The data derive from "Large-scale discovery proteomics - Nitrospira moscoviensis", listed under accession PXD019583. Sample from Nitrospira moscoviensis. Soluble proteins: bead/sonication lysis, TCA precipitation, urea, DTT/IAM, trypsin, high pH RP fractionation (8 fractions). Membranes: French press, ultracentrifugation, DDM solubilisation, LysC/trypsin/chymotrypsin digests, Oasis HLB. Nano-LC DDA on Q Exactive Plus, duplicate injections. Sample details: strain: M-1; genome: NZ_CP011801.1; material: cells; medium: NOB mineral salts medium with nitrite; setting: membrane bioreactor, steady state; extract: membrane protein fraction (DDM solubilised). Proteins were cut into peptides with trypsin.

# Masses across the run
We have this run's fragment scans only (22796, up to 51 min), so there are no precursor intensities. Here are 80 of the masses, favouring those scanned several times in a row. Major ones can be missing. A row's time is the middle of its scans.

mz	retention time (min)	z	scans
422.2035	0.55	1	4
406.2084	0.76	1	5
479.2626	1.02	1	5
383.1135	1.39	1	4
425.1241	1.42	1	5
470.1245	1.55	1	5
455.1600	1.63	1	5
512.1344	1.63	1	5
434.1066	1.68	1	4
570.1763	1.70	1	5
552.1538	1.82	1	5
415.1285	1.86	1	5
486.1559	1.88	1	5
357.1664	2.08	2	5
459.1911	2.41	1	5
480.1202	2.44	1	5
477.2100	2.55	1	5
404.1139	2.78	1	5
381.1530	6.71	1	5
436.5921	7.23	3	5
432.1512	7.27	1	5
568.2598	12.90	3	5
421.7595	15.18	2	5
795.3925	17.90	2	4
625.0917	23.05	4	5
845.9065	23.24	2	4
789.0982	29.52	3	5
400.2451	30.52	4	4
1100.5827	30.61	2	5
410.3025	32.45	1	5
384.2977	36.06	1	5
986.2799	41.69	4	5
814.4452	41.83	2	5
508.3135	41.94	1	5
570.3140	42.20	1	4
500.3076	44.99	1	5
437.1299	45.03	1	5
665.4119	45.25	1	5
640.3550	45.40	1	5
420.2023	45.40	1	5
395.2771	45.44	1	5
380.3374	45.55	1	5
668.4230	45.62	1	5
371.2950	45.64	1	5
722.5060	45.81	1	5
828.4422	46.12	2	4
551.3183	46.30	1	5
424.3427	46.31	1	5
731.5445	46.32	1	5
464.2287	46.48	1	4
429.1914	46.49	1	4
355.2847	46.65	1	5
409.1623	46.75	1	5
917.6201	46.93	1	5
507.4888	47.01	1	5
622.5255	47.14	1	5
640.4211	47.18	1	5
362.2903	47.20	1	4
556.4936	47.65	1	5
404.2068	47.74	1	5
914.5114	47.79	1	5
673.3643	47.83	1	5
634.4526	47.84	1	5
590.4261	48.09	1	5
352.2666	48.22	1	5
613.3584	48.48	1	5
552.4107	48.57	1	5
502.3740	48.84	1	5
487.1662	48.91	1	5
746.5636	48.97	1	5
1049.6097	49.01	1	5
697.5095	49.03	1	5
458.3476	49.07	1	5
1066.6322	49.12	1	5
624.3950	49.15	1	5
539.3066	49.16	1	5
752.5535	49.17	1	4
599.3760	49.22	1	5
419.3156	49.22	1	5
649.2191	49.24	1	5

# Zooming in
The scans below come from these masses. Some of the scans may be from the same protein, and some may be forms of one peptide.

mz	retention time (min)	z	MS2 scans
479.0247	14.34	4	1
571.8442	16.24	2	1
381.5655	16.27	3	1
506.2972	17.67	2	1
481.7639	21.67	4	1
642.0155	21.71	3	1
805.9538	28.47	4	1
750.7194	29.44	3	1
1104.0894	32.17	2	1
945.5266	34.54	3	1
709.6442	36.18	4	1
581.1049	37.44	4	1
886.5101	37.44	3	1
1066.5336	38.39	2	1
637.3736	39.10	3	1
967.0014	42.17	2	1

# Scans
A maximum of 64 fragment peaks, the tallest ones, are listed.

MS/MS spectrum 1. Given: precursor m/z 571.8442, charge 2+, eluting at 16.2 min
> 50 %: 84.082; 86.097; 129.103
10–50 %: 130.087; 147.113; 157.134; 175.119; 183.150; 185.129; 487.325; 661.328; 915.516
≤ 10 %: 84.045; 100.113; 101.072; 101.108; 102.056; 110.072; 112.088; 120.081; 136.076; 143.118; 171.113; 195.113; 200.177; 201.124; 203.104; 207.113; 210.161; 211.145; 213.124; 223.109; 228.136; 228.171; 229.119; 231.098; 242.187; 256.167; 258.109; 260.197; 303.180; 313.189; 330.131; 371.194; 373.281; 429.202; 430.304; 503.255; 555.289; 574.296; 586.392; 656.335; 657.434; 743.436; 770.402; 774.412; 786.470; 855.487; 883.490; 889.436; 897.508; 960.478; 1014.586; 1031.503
Assignments:
147.113: y1 +K
260.197: y2 +L
373.281: y3 +L
430.304: y4 +G
487.325: y5 +G
586.392: y6 +V
657.434: y7 +A
786.470: y8 +E
915.516: y9 +E
1014.586: y10 +V
228.171: b2 +KV
770.402: b8
883.490: b9 +L
129.103: y1-H2O
130.087: y1-NH3
242.187: y2-H2O
897.508: y9-H2O
210.161: b2-H2O
211.145: b2-NH3
101.108: a1
200.177: a2
228.136: internal-AVG
330.131: internal-EEA
429.202: internal-VEEA
84.045: Imm-E-H2O
84.082: Imm-K-NH3
86.097: Imm-L/I
102.056: Imm-E
Candidates:
1. KVEEAVGGLLK (prob. 0.99)
Protein: AsmA domain-containing protein (NITMOv2_0201, A0A0K2G6P0)
Probable co-eluting peptide: LAADLSAAEQR/2 at m/z 572.80, with y1 175.119, b2 185.129, b3 256.167, y2 303.180, b4 371.194, y4 503.255, y5 574.296, y6 661.328, y7 774.412, y8 889.436, y9 960.478

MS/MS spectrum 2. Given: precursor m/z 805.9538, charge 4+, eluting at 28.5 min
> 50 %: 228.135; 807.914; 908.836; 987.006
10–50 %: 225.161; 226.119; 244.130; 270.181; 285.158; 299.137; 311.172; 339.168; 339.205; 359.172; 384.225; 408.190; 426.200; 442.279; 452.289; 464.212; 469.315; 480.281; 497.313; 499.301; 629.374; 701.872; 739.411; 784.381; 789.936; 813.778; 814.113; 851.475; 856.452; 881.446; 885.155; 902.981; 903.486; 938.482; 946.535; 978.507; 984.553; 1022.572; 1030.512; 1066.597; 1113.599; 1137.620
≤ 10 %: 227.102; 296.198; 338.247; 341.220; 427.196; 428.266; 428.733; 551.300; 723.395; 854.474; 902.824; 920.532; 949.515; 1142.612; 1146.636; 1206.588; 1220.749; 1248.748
Assignments:
442.279: y4
856.452: y8
428.733: y8^2+
1066.597: y10 +PI
1137.620: y11 +A
739.411: y14^2+ +PSR
789.936: y15^2+ +T
902.981: y17^2+ +PE
1113.599: y22^2+
813.778: y24^3+ +GR
851.475: y25^3+ +I
885.155: y26^3+ +T
908.836: y27^3+ +A
946.535: y28^3+ +I
984.553: y29^3+ +N
270.181: b3 +GVL
384.225: b4 +N
497.313: b5 +I
1248.748: b13
978.507: y19-NH3^2+
480.281: b5-NH3
469.315: a5
1220.749: a13
341.220: internal-LNI
428.266: internal-TIGR
814.113: y24^3+ 13C
903.486: y17^2+ 13C
Candidates:
1. GVLNIATIGRPGVPAPETPSRAPIPSTEGPLR (prob. 0.99)
Protein: AsmA domain-containing protein (NITMOv2_0201, A0A0K2G6P0)

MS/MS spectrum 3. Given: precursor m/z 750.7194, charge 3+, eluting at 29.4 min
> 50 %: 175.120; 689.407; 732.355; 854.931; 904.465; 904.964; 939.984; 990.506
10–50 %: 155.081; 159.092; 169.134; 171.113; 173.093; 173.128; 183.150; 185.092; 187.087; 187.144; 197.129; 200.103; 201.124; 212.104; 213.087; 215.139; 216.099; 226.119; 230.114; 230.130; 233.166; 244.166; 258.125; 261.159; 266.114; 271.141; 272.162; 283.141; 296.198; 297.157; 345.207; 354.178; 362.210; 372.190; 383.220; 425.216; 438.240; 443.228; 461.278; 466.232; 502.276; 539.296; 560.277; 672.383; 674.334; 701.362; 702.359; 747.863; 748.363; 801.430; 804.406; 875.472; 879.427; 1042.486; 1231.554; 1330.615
Assignments:
175.120: y1 +R
689.407: y6
345.207: y6^2+
875.472: y8 +AD
438.240: y8^2+
990.506: y9 +D
560.277: y10^2+ +E
674.334: y12^2+ +VE
747.863: y13^2+ +F
804.406: y14^2+ +L
854.931: y15^2+ +T
904.465: y16^2+ +V
939.984: y17^2+ +A
271.141: b3 +AAQ
372.190: b4 +T
443.228: b5 +A
502.276: y4-NH3
672.383: y6-NH3
1231.554: y11-NH3
354.178: b4-H2O
425.216: b5-H2O
155.081: internal-TA-H2O
171.113: internal-AV
173.093: internal-TA
173.128: internal-VT-CO
187.144: internal-TL-CO
197.129: internal-TL-H2O
200.103: internal-AQ
201.124: internal-VT
212.104: internal-QT-H2O
215.139: internal-TL
230.114: internal-QT
233.166: internal-LF-CO
261.159: internal-LF
272.162: internal-TAV
362.210: internal-TLF
461.278: internal-VTLF
748.363: y13^2+ 13C
904.964: y16^2+ 13C
Candidates:
1. AAQTAVTLFVEEDADAVSTRR (prob. 0.99)
Protein: histidine kinase (NITMOv2_0173, A0A0K2G6N9)

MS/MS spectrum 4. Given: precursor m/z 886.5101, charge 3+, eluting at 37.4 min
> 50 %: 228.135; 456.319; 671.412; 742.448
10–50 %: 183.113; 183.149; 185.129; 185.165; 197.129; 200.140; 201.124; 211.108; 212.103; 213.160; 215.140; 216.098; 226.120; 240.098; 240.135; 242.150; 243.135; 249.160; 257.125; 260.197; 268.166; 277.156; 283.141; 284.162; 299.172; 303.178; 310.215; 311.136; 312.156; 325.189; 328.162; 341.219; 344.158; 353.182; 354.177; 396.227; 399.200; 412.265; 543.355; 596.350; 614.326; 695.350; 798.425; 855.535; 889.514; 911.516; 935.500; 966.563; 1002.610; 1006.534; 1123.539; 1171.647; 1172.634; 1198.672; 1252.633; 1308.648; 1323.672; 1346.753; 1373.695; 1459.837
Assignments:
260.197: y2 +IK
456.319: y4 +PV
543.355: y5 +S
671.412: y7 +GA
742.448: y8 +A
855.535: y9 +L
1198.672: y12 +SQQ
228.135: b2 +LN
341.219: b3 +L
889.514: b8
1002.610: b9 +L
1346.753: b12 +SQE
1459.837: b13 +L
966.563: y10-NH3
211.108: b2-NH3
200.140: a2
216.098: internal-GAS
242.150: internal-LAG
284.162: internal-SPV
299.172: internal-NLA
310.215: internal-PVI
344.158: internal-SQQ
Candidates:
1. LNLALNLHLSQELSQQLAGASPVIK (prob. 0.99)
Protein: AsmA domain-containing protein (NITMOv2_0201, A0A0K2G6P0)

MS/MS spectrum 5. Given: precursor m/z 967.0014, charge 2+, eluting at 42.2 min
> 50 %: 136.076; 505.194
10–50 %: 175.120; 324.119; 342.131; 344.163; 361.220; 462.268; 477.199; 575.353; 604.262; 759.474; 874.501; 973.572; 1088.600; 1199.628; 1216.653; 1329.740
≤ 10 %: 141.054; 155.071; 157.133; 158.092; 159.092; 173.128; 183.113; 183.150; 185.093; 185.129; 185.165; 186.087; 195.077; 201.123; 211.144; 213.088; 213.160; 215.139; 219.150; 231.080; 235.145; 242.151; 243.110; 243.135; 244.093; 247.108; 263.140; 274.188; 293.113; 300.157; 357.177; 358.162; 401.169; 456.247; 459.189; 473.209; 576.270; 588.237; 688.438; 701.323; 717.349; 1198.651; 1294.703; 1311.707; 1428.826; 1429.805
Assignments:
175.120: y1 +R
274.188: y2 +V
361.220: y3 +S
462.268: y4 +T
575.353: y5 +L
688.438: y6 +L
759.474: y7 +A
874.501: y8 +D
973.572: y9 +V
1088.600: y10 +D
1216.653: y11 +Q
1329.740: y12 +L
213.088: b2 +(pyro)-QT
342.131: b3 +E
505.194: b4 +Y
604.262: b5 +V
717.349: b6 +L
158.092: y1-NH3
1198.651: y11-H2O
1199.628: y11-NH3
195.077: b2-H2O
324.119: b3-H2O
185.093: a2
477.199: a4
576.270: a5
157.133: internal-AL-CO
185.129: internal-AL
185.165: internal-VL-CO
213.160: internal-VL
215.139: internal-LT
235.145: internal-YV-CO
242.151: internal-LQ
244.093: internal-QD
263.140: internal-YV
293.113: internal-EY
300.157: internal-DAL
357.177: internal-LQD
401.169: internal-DVDA
456.247: internal-VLQD
136.076: Imm-Y
Candidates:
1. (pyro)-QTEYVLQDVDALLTSVR (prob. 0.99)
Protein: AsmA domain-containing protein (NITMOv2_0201, A0A0K2G6P0)

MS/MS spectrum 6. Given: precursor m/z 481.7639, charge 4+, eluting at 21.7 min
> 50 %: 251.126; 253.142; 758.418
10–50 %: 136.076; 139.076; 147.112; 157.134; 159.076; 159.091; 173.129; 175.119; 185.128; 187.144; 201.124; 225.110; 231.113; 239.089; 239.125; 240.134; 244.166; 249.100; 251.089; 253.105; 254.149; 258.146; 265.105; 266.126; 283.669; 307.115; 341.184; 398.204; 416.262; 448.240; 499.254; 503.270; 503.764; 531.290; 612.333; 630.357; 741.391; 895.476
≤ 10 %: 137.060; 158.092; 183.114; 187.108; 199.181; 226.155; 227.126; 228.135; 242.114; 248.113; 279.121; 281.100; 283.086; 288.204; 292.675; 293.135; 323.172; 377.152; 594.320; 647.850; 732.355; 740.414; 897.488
Assignments:
175.119: y1 +R
288.204: y2 +L
416.262: y3 +Q
531.290: y4 +D
758.418: y6 +QV
895.476: y7 +H
448.240: y7^2+
612.333: y10^2+ +SLQ
258.146: b2 +EK
158.092: y1-NH3
740.414: y6-H2O
741.391: y6-NH3
503.270: y8-H2O^2+
240.134: b2-H2O
341.184: b3-H2O
398.204: b4-H2O
499.254: b5-H2O
Candidates:
1. EKTGTIASLQHQVDQLR (prob. 0.99)
Protein: Putative Murein lipoprotein (Modular protein) (NITMOv2_2049, A0A0K2GBY7)

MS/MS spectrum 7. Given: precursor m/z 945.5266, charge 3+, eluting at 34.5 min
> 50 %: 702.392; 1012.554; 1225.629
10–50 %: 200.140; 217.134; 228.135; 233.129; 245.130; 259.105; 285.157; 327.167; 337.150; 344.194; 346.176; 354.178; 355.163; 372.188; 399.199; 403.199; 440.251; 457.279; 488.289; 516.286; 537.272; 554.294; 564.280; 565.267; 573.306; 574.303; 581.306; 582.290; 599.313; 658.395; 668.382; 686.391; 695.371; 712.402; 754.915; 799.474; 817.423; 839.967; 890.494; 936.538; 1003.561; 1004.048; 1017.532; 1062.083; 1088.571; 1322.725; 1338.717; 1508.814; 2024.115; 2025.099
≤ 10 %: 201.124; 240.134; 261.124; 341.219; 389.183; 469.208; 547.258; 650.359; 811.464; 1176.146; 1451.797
Assignments:
574.303: y6
702.392: y7 +K
817.423: y8 +D
1017.532: y10 +SL
1088.571: y11 +A
1225.629: y12 +H
1338.717: y13 +I
1451.797: y14 +L
1508.814: y15 +G
754.915: y15^2+
839.967: y17^2+ +GI
890.494: y18^2+ +T
2024.115: y20 +PF
1012.554: y20^2+
1062.083: y21^2+ +V
201.124: b2 +LS
372.188: b4 +NG
599.313: b6 +LN
712.402: b7 +I
811.464: b8 +V
399.199: y4-NH3
1003.561: y20-H2O^2+
1004.048: y20-NH3^2+
354.178: b4-H2O
355.163: b4-NH3
581.306: b6-H2O
582.290: b6-NH3
695.371: b7-NH3
344.194: a4
200.140: internal-LN-CO
217.134: internal-PF-CO
228.135: internal-LN
245.130: internal-PF
259.105: internal-SNG
285.157: internal-NGL
341.219: internal-LNI
346.176: internal-PFT
403.199: internal-PFTG
457.279: internal-IVPF
516.286: internal-PFTGI
573.306: internal-PFTGIG
Candidates:
1. LSNGLNIVPFTGIGLIHASLDKGTGPSR (prob. 0.99)
Protein: Outer membrane protein beta-barrel domain-containing protein (NITMOv2_0393, A0A0K2G7H8)

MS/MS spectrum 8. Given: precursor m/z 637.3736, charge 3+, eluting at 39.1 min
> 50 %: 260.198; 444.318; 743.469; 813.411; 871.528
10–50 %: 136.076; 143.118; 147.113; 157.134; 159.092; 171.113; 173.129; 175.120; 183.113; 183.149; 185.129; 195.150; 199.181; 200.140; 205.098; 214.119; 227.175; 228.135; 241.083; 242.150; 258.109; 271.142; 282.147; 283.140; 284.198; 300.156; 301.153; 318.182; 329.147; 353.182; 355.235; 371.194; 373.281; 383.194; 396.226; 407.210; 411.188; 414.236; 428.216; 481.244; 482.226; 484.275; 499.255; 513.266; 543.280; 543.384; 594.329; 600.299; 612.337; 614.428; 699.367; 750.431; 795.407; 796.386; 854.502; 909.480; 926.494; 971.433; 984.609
Assignments:
147.113: y1 +K
260.198: y2 +L
373.281: y3 +I
444.318: y4 +A
543.384: y5 +V
614.428: y6 +A
743.469: y7 +E
871.528: y8 +Q
984.609: y9 +L
301.153: b3 +DGK
414.236: b4 +I
543.280: b5 +E
600.299: b6 +G
699.367: b7 +V
813.411: b8 +N
407.210: b8^2+
926.494: b9 +L
854.502: y8-NH3
283.140: b3-H2O
396.226: b4-H2O
795.407: b8-H2O
796.386: b8-NH3
143.118: internal-AV-CO
157.134: internal-AI-CO
171.113: internal-AV
185.129: internal-AI
199.181: internal-LL-CO
200.140: internal-NL-CO
214.119: internal-VN
227.175: internal-LL
228.135: internal-NL
242.150: internal-LQ
258.109: internal-QE
271.142: internal-GVN
282.147: internal-IEG-H2O
284.198: internal-VAI
300.156: internal-IEG
329.147: internal-QEA
353.182: internal-LQE-H2O
355.235: internal-LLQ
371.194: internal-LQE
428.216: internal-QEAV
484.275: internal-LLQE
Candidates:
1. DGKIEGVNLLQEAVAILK (prob. 0.99)
Protein: AsmA domain-containing protein (NITMOv2_0201, A0A0K2G6P0)

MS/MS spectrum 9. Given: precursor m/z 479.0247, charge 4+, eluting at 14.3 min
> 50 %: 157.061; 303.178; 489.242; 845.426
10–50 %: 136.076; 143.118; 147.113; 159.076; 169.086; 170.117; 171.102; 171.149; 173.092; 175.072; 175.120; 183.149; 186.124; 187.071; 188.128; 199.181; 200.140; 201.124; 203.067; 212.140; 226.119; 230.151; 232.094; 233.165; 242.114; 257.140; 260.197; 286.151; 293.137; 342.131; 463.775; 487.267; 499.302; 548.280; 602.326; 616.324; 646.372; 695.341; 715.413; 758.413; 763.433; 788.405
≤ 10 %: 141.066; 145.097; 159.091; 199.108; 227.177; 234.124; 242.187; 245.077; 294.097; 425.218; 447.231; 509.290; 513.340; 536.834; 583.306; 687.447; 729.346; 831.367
Assignments:
147.113: y1 +K
260.197: y2 +L
687.447: y6
763.433: y13^2+
509.290: y13^3+
159.076: b2 +GT
729.346: b7
242.187: y2-H2O
463.775: y8-NH3^2+
141.066: b2-H2O
242.114: b3-H2O
Candidates:
1. GTTKPEDLKQQGKELLK (prob. 0.90)
Protein: AsmA domain-containing protein (NITMOv2_0201, A0A0K2G6P0)

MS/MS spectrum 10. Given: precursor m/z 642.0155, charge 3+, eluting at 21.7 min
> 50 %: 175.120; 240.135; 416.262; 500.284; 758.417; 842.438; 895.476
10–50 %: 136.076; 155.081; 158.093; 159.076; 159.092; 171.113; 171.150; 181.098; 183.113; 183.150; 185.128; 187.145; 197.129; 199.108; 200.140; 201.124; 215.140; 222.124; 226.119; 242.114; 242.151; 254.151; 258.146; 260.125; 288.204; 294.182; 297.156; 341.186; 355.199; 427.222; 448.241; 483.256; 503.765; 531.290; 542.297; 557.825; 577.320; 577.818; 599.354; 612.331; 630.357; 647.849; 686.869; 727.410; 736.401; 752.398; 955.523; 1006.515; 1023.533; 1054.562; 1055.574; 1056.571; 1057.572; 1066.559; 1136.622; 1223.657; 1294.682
The same neutral mass as scan 6, at another charge and at about the same time. Recurring here: scan 6's y1, y2, y3, y4, y6, y7, y7^2+ and y10^2+.
Assignments:
175.120: y1 +R
288.204: y2 +L
416.262: y3 +Q
531.290: y4 +D
758.417: y6 +QV
895.476: y7 +H
448.241: y7^2+
1023.533: y8 +Q
1136.622: y9 +L
1223.657: y10 +S
612.331: y10^2+
258.146: b2 +EK
1294.682: b12
647.849: b12^2+
158.093: y1-NH3
1006.515: y8-NH3
240.135: b2-H2O
341.186: b3-H2O
159.076: internal-TG
183.113: internal-SL-H2O
185.128: internal-IA
187.145: internal-TI-CO
197.129: internal-TI-H2O
201.124: internal-SL
215.140: internal-TI
242.114: internal-TGT-H2O
242.151: internal-LQ
260.125: internal-TGT
Candidates:
1. EKTGTIASLQHQVDQLR (prob. 0.99)
Protein: Putative Murein lipoprotein (Modular protein) (NITMOv2_2049, A0A0K2GBY7)

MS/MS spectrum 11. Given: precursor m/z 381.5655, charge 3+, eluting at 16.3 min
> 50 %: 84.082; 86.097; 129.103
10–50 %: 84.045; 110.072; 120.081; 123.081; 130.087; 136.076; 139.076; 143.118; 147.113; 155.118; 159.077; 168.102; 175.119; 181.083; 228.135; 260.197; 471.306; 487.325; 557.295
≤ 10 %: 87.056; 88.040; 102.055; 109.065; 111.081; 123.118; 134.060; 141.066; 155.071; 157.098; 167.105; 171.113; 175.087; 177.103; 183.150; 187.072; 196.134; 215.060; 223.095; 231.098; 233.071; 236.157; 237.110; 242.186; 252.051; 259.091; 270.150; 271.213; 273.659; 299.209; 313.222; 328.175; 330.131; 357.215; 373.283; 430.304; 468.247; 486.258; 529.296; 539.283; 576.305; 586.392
Same neutral mass as scan 1, at another charge and at about the same time. Shared peaks include scan 1's y1, y2, y3, y4, y5 and y6.
Assignments:
147.113: y1 +K
260.197: y2 +L
373.283: y3 +L
430.304: y4 +G
487.325: y5 +G
586.392: y6 +V
357.215: b3 +KVE
486.258: b4 +E
557.295: b5 +A
129.103: y1-H2O
130.087: y1-NH3
242.186: y2-H2O
468.247: b4-H2O
539.283: b5-H2O
529.296: a5
228.135: internal-AVG
330.131: internal-EEA
84.045: Imm-E-H2O
84.082: Imm-K-NH3
86.097: Imm-L/I
102.055: Imm-E
Candidates:
1. KVEEAVGGLLK (prob. 0.99)
Protein: AsmA domain-containing protein (NITMOv2_0201, A0A0K2G6P0)

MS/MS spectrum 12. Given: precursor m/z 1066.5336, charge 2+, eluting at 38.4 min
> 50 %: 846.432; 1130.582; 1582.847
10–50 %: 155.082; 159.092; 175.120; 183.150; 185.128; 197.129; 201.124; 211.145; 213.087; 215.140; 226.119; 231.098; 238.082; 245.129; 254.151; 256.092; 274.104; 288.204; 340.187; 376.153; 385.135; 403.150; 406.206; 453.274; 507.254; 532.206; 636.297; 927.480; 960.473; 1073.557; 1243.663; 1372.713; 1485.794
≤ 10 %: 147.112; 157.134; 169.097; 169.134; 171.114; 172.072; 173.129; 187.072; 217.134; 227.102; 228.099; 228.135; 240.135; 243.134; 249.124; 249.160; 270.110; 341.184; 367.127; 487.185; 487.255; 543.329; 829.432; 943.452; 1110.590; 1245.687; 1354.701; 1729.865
Assignments:
175.120: y1 +R
406.206: y4 +SSG
507.254: y5 +T
636.297: y6 +E
846.432: y8 +PL
960.473: y9 +N
1073.557: y10 +L
1130.582: y11 +G
1243.663: y12 +I
1372.713: y13 +E
1485.794: y14 +L
1582.847: y15 +P
274.104: b3 +DGT
403.150: b4 +E
943.452: y9-NH3
1354.701: y13-H2O
256.092: b3-H2O
385.135: b4-H2O
532.206: b5-H2O
171.114: internal-IG
183.150: internal-PL-CO
211.145: internal-PL
213.087: internal-TE-H2O
215.140: internal-LE-CO
217.134: internal-FP-CO
228.135: internal-LN
231.098: internal-TE
243.134: internal-LE
245.129: internal-FP
340.187: internal-PLE
453.274: internal-PLEI
487.255: internal-EFPL
Candidates:
1. DGTEFPLEIGLNPLETSSGR (prob. 0.99)
Protein: histidine kinase (NITMOv2_0173, A0A0K2G6N9)

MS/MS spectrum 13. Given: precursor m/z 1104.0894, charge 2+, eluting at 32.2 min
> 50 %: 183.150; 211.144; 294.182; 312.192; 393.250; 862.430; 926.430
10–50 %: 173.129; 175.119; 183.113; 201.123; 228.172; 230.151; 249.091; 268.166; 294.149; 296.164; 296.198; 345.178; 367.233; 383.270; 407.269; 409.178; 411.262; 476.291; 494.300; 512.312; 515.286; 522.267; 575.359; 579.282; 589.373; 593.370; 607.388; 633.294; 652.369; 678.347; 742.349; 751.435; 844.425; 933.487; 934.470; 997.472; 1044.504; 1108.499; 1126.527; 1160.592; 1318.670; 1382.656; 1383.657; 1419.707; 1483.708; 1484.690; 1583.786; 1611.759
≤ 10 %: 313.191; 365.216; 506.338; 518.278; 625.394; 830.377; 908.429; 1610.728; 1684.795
Assignments:
294.149: y2 +M(ox)K
409.178: y3 +D
522.267: y4 +L
579.282: y5 +G
742.349: y6 +Y
926.430: y8 +PS
997.472: y9 +A
1382.656: y13
1483.708: y14 +T
201.123: b2 +VT
411.262: b4 +LP
625.394: b6 +LT
230.151: y2-CH4SO
345.178: y3-CH4SO
515.286: y5-CH4SO
678.347: y6-CH4SO
862.430: y8-CH4SO
908.429: y8-H2O
1108.499: y10-NH3
1160.592: y11-CH4SO
1318.670: y13-CH4SO
1419.707: y14-CH4SO
183.113: b2-H2O
296.198: b3-H2O
393.250: b4-H2O
506.338: b5-H2O
607.388: b6-H2O
173.129: a2
294.182: internal-TLP-H2O
312.192: internal-TLP
512.312: internal-PLTVT
633.294: internal-PSYGLD
1383.657: y13 13C
Candidates:
1. VTLPLTVTGTVQAPSYGLDM(ox)K (prob. 0.99)
Protein: AsmA domain-containing protein (NITMOv2_0201, A0A0K2G6P0)

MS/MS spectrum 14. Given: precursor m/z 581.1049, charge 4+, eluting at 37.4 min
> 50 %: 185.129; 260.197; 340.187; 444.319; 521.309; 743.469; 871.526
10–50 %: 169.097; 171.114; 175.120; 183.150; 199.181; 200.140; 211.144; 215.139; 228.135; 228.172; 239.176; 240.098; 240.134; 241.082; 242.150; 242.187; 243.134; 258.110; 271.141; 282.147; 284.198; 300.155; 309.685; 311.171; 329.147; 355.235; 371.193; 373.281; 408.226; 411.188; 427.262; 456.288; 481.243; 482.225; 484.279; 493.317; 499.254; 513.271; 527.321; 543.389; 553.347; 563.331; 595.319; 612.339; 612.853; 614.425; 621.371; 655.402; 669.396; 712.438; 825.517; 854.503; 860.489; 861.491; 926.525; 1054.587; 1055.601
Relative to scan 8, the neutral mass is about 411.29 Da heavier. Recurring here: scan 8's y2, y3, y4, y5, y6, y7 and y8. Moved by the same mass, divided by the ion's charge: scan 8's b3 to 712.438 (b7 here), b4 to 825.517 (b8 here), b8^2+ to 612.853 (b12^2+ here).
Assignments:
260.197: y2 +LK
373.281: y3 +I
444.319: y4 +A
543.389: y5 +V
614.425: y6 +A
743.469: y7 +E
871.526: y8 +Q
185.129: b2 +IA
284.198: b3 +V
527.321: b5 +KD
712.438: b7 +GK
825.517: b8 +I
612.853: b12^2+
669.396: b13^2+ +L
242.187: y2-H2O
854.503: y8-NH3
427.262: y8-H2O^2+
242.150: internal-AVA
271.141: internal-GVN
282.147: internal-IEG-H2O
300.155: internal-IEG
329.147: internal-QEA
355.235: internal-LLQ
371.193: internal-LQE
484.279: internal-LLQE
Candidates:
1. IAVKDGKIEGVNLLQEAVAILK (prob. 0.99)
Protein: AsmA domain-containing protein (NITMOv2_0201, A0A0K2G6P0)

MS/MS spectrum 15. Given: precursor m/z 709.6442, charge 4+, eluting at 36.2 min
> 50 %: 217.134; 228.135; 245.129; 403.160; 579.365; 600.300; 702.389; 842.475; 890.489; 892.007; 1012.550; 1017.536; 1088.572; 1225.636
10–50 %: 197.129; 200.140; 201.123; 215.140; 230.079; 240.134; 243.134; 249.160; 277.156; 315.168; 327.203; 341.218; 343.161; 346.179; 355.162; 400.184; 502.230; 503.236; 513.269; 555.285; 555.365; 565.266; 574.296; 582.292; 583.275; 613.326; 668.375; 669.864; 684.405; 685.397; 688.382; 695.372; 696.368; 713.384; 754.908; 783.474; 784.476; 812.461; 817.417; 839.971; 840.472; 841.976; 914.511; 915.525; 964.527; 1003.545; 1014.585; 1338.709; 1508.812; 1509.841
Against scan 7, the neutral mass is about 0.99 Da heavier. The peaks in common include scan 7's y11, y12, y13, y15, y15^2+, y17^2+, y18^2+ and y20^2+. Shifted by that mass: scan 7's b6 to 600.300, b7 to 713.384, b8 to 812.461.
Assignments:
574.296: y6
702.389: y7 +K
817.417: y8 +D
1017.536: y10 +SL
1088.572: y11 +A
1225.636: y12 +H
613.326: y12^2+
1338.709: y13 +I
669.864: y13^2+
1508.812: y15 +GL
754.908: y15^2+
839.971: y17^2+ +GI
890.489: y18^2+ +T
1012.550: y20^2+ +PF
201.123: b2 +LS
315.168: b3 +N
600.300: b6 +GLN(deam)
713.384: b7 +I
812.461: b8 +V
1003.545: y20-H2O^2+
355.162: b4-NH3
582.292: b6-H2O
583.275: b6-NH3
695.372: b7-H2O
696.368: b7-NH3
197.129: internal-VP
217.134: internal-PF-CO
228.135: internal-GIG
245.129: internal-PF
341.218: internal-GIGL
343.161: internal-TGPS
346.179: internal-PFT
400.184: internal-NGLN(deam)
840.472: y17^2+ 13C
Candidates:
1. LSNGLN(deam)IVPFTGIGLIHASLDKGTGPSR (prob. 0.60)
2. LSN(deam)GLNIVPFTGIGLIHASLDKGTGPSR (prob. 0.35)
The site of the modification is ambiguous.
Protein: Outer membrane protein beta-barrel domain-containing protein (NITMOv2_0393, A0A0K2G7H8)

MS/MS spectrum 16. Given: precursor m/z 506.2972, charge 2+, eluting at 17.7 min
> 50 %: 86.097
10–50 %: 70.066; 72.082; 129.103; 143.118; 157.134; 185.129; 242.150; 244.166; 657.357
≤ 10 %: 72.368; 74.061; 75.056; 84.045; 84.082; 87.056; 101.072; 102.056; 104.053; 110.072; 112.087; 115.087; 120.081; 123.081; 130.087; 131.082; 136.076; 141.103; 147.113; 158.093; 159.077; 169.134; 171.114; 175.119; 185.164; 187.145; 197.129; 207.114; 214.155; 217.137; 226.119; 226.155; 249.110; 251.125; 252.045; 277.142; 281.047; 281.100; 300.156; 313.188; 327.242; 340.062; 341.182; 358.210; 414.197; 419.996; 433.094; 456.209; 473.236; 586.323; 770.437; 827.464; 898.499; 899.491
Assignments:
147.113: y1 +K
244.166: y2 +P
358.210: y3 +N
473.236: y4 +D
586.323: y5 +I
657.357: y6 +A
770.437: y7 +I
827.464: y8 +G
898.499: y9 +A
185.129: b2 +IA
242.150: b3 +G
129.103: y1-H2O
130.087: y1-NH3
226.155: y2-H2O
341.182: y3-NH3
456.209: y4-NH3
157.134: a2
214.155: a3
143.118: internal-GI-CO
171.114: internal-GI
300.156: internal-AID
313.188: internal-AGIA
414.197: internal-AIDN
70.066: Imm-P
84.082: Imm-K-NH3
86.097: Imm-L/I
87.056: Imm-N
Candidates:
1. IAGIAIDNPK (prob. 0.99)
Protein: AsmA domain-containing protein (NITMOv2_0201, A0A0K2G6P0)

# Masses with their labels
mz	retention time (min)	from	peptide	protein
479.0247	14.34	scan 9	GTTKPEDLKQQGKELLK	AsmA domain-containing protein (A0A0K2G6P0)
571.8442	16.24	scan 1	KVEEAVGGLLK	AsmA domain-containing protein (A0A0K2G6P0)
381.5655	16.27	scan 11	KVEEAVGGLLK	AsmA domain-containing protein (A0A0K2G6P0)
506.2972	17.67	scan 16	IAGIAIDNPK	AsmA domain-containing protein (A0A0K2G6P0)
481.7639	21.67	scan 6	EKTGTIASLQHQVDQLR	Putative Murein lipoprotein (Modular protein) (A0A0K2GBY7)
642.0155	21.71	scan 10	EKTGTIASLQHQVDQLR	Putative Murein lipoprotein (Modular protein) (A0A0K2GBY7)
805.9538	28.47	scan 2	GVLNIATIGRPGVPAPETPSRAPIPSTEGPLR	AsmA domain-containing protein (A0A0K2G6P0)
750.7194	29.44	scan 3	AAQTAVTLFVEEDADAVSTRR	histidine kinase (A0A0K2G6N9)
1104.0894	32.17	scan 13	VTLPLTVTGTVQAPSYGLDM(ox)K	AsmA domain-containing protein (A0A0K2G6P0)
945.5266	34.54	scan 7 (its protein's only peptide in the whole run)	LSNGLNIVPFTGIGLIHASLDKGTGPSR	Outer membrane protein beta-barrel domain-containing protein (A0A0K2G7H8) (rests on one peptide)
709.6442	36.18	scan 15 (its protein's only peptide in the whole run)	LSNGLN(deam)IVPFTGIGLIHASLDKGTGPSR (site uncertain)	Outer membrane protein beta-barrel domain-containing protein (A0A0K2G7H8) (rests on one peptide)
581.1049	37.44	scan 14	IAVKDGKIEGVNLLQEAVAILK	AsmA domain-containing protein (A0A0K2G6P0)
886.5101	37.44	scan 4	LNLALNLHLSQELSQQLAGASPVIK	AsmA domain-containing protein (A0A0K2G6P0)
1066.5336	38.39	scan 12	DGTEFPLEIGLNPLETSSGR	histidine kinase (A0A0K2G6N9)
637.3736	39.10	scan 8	DGKIEGVNLLQEAVAILK	AsmA domain-containing protein (A0A0K2G6P0)
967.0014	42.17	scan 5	(pyro)-QTEYVLQDVDALLTSVR	AsmA domain-containing protein (A0A0K2G6P0)

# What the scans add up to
- Scans 1, 2, 4, 5, 8, 9, 11, 13, 14 and 16: 9 peptides of AsmA domain-containing protein (NITMOv2_0201, A0A0K2G6P0). These scans cover residues 119-150, 177-193, 377-408, 452-476, 484-504 and 517-544 of its 549 residues.
- Scans 3 and 12: 2 peptides of histidine kinase (NITMOv2_0173, A0A0K2G6N9). These scans cover residues 381-400 and 936-956 of its 956 residues.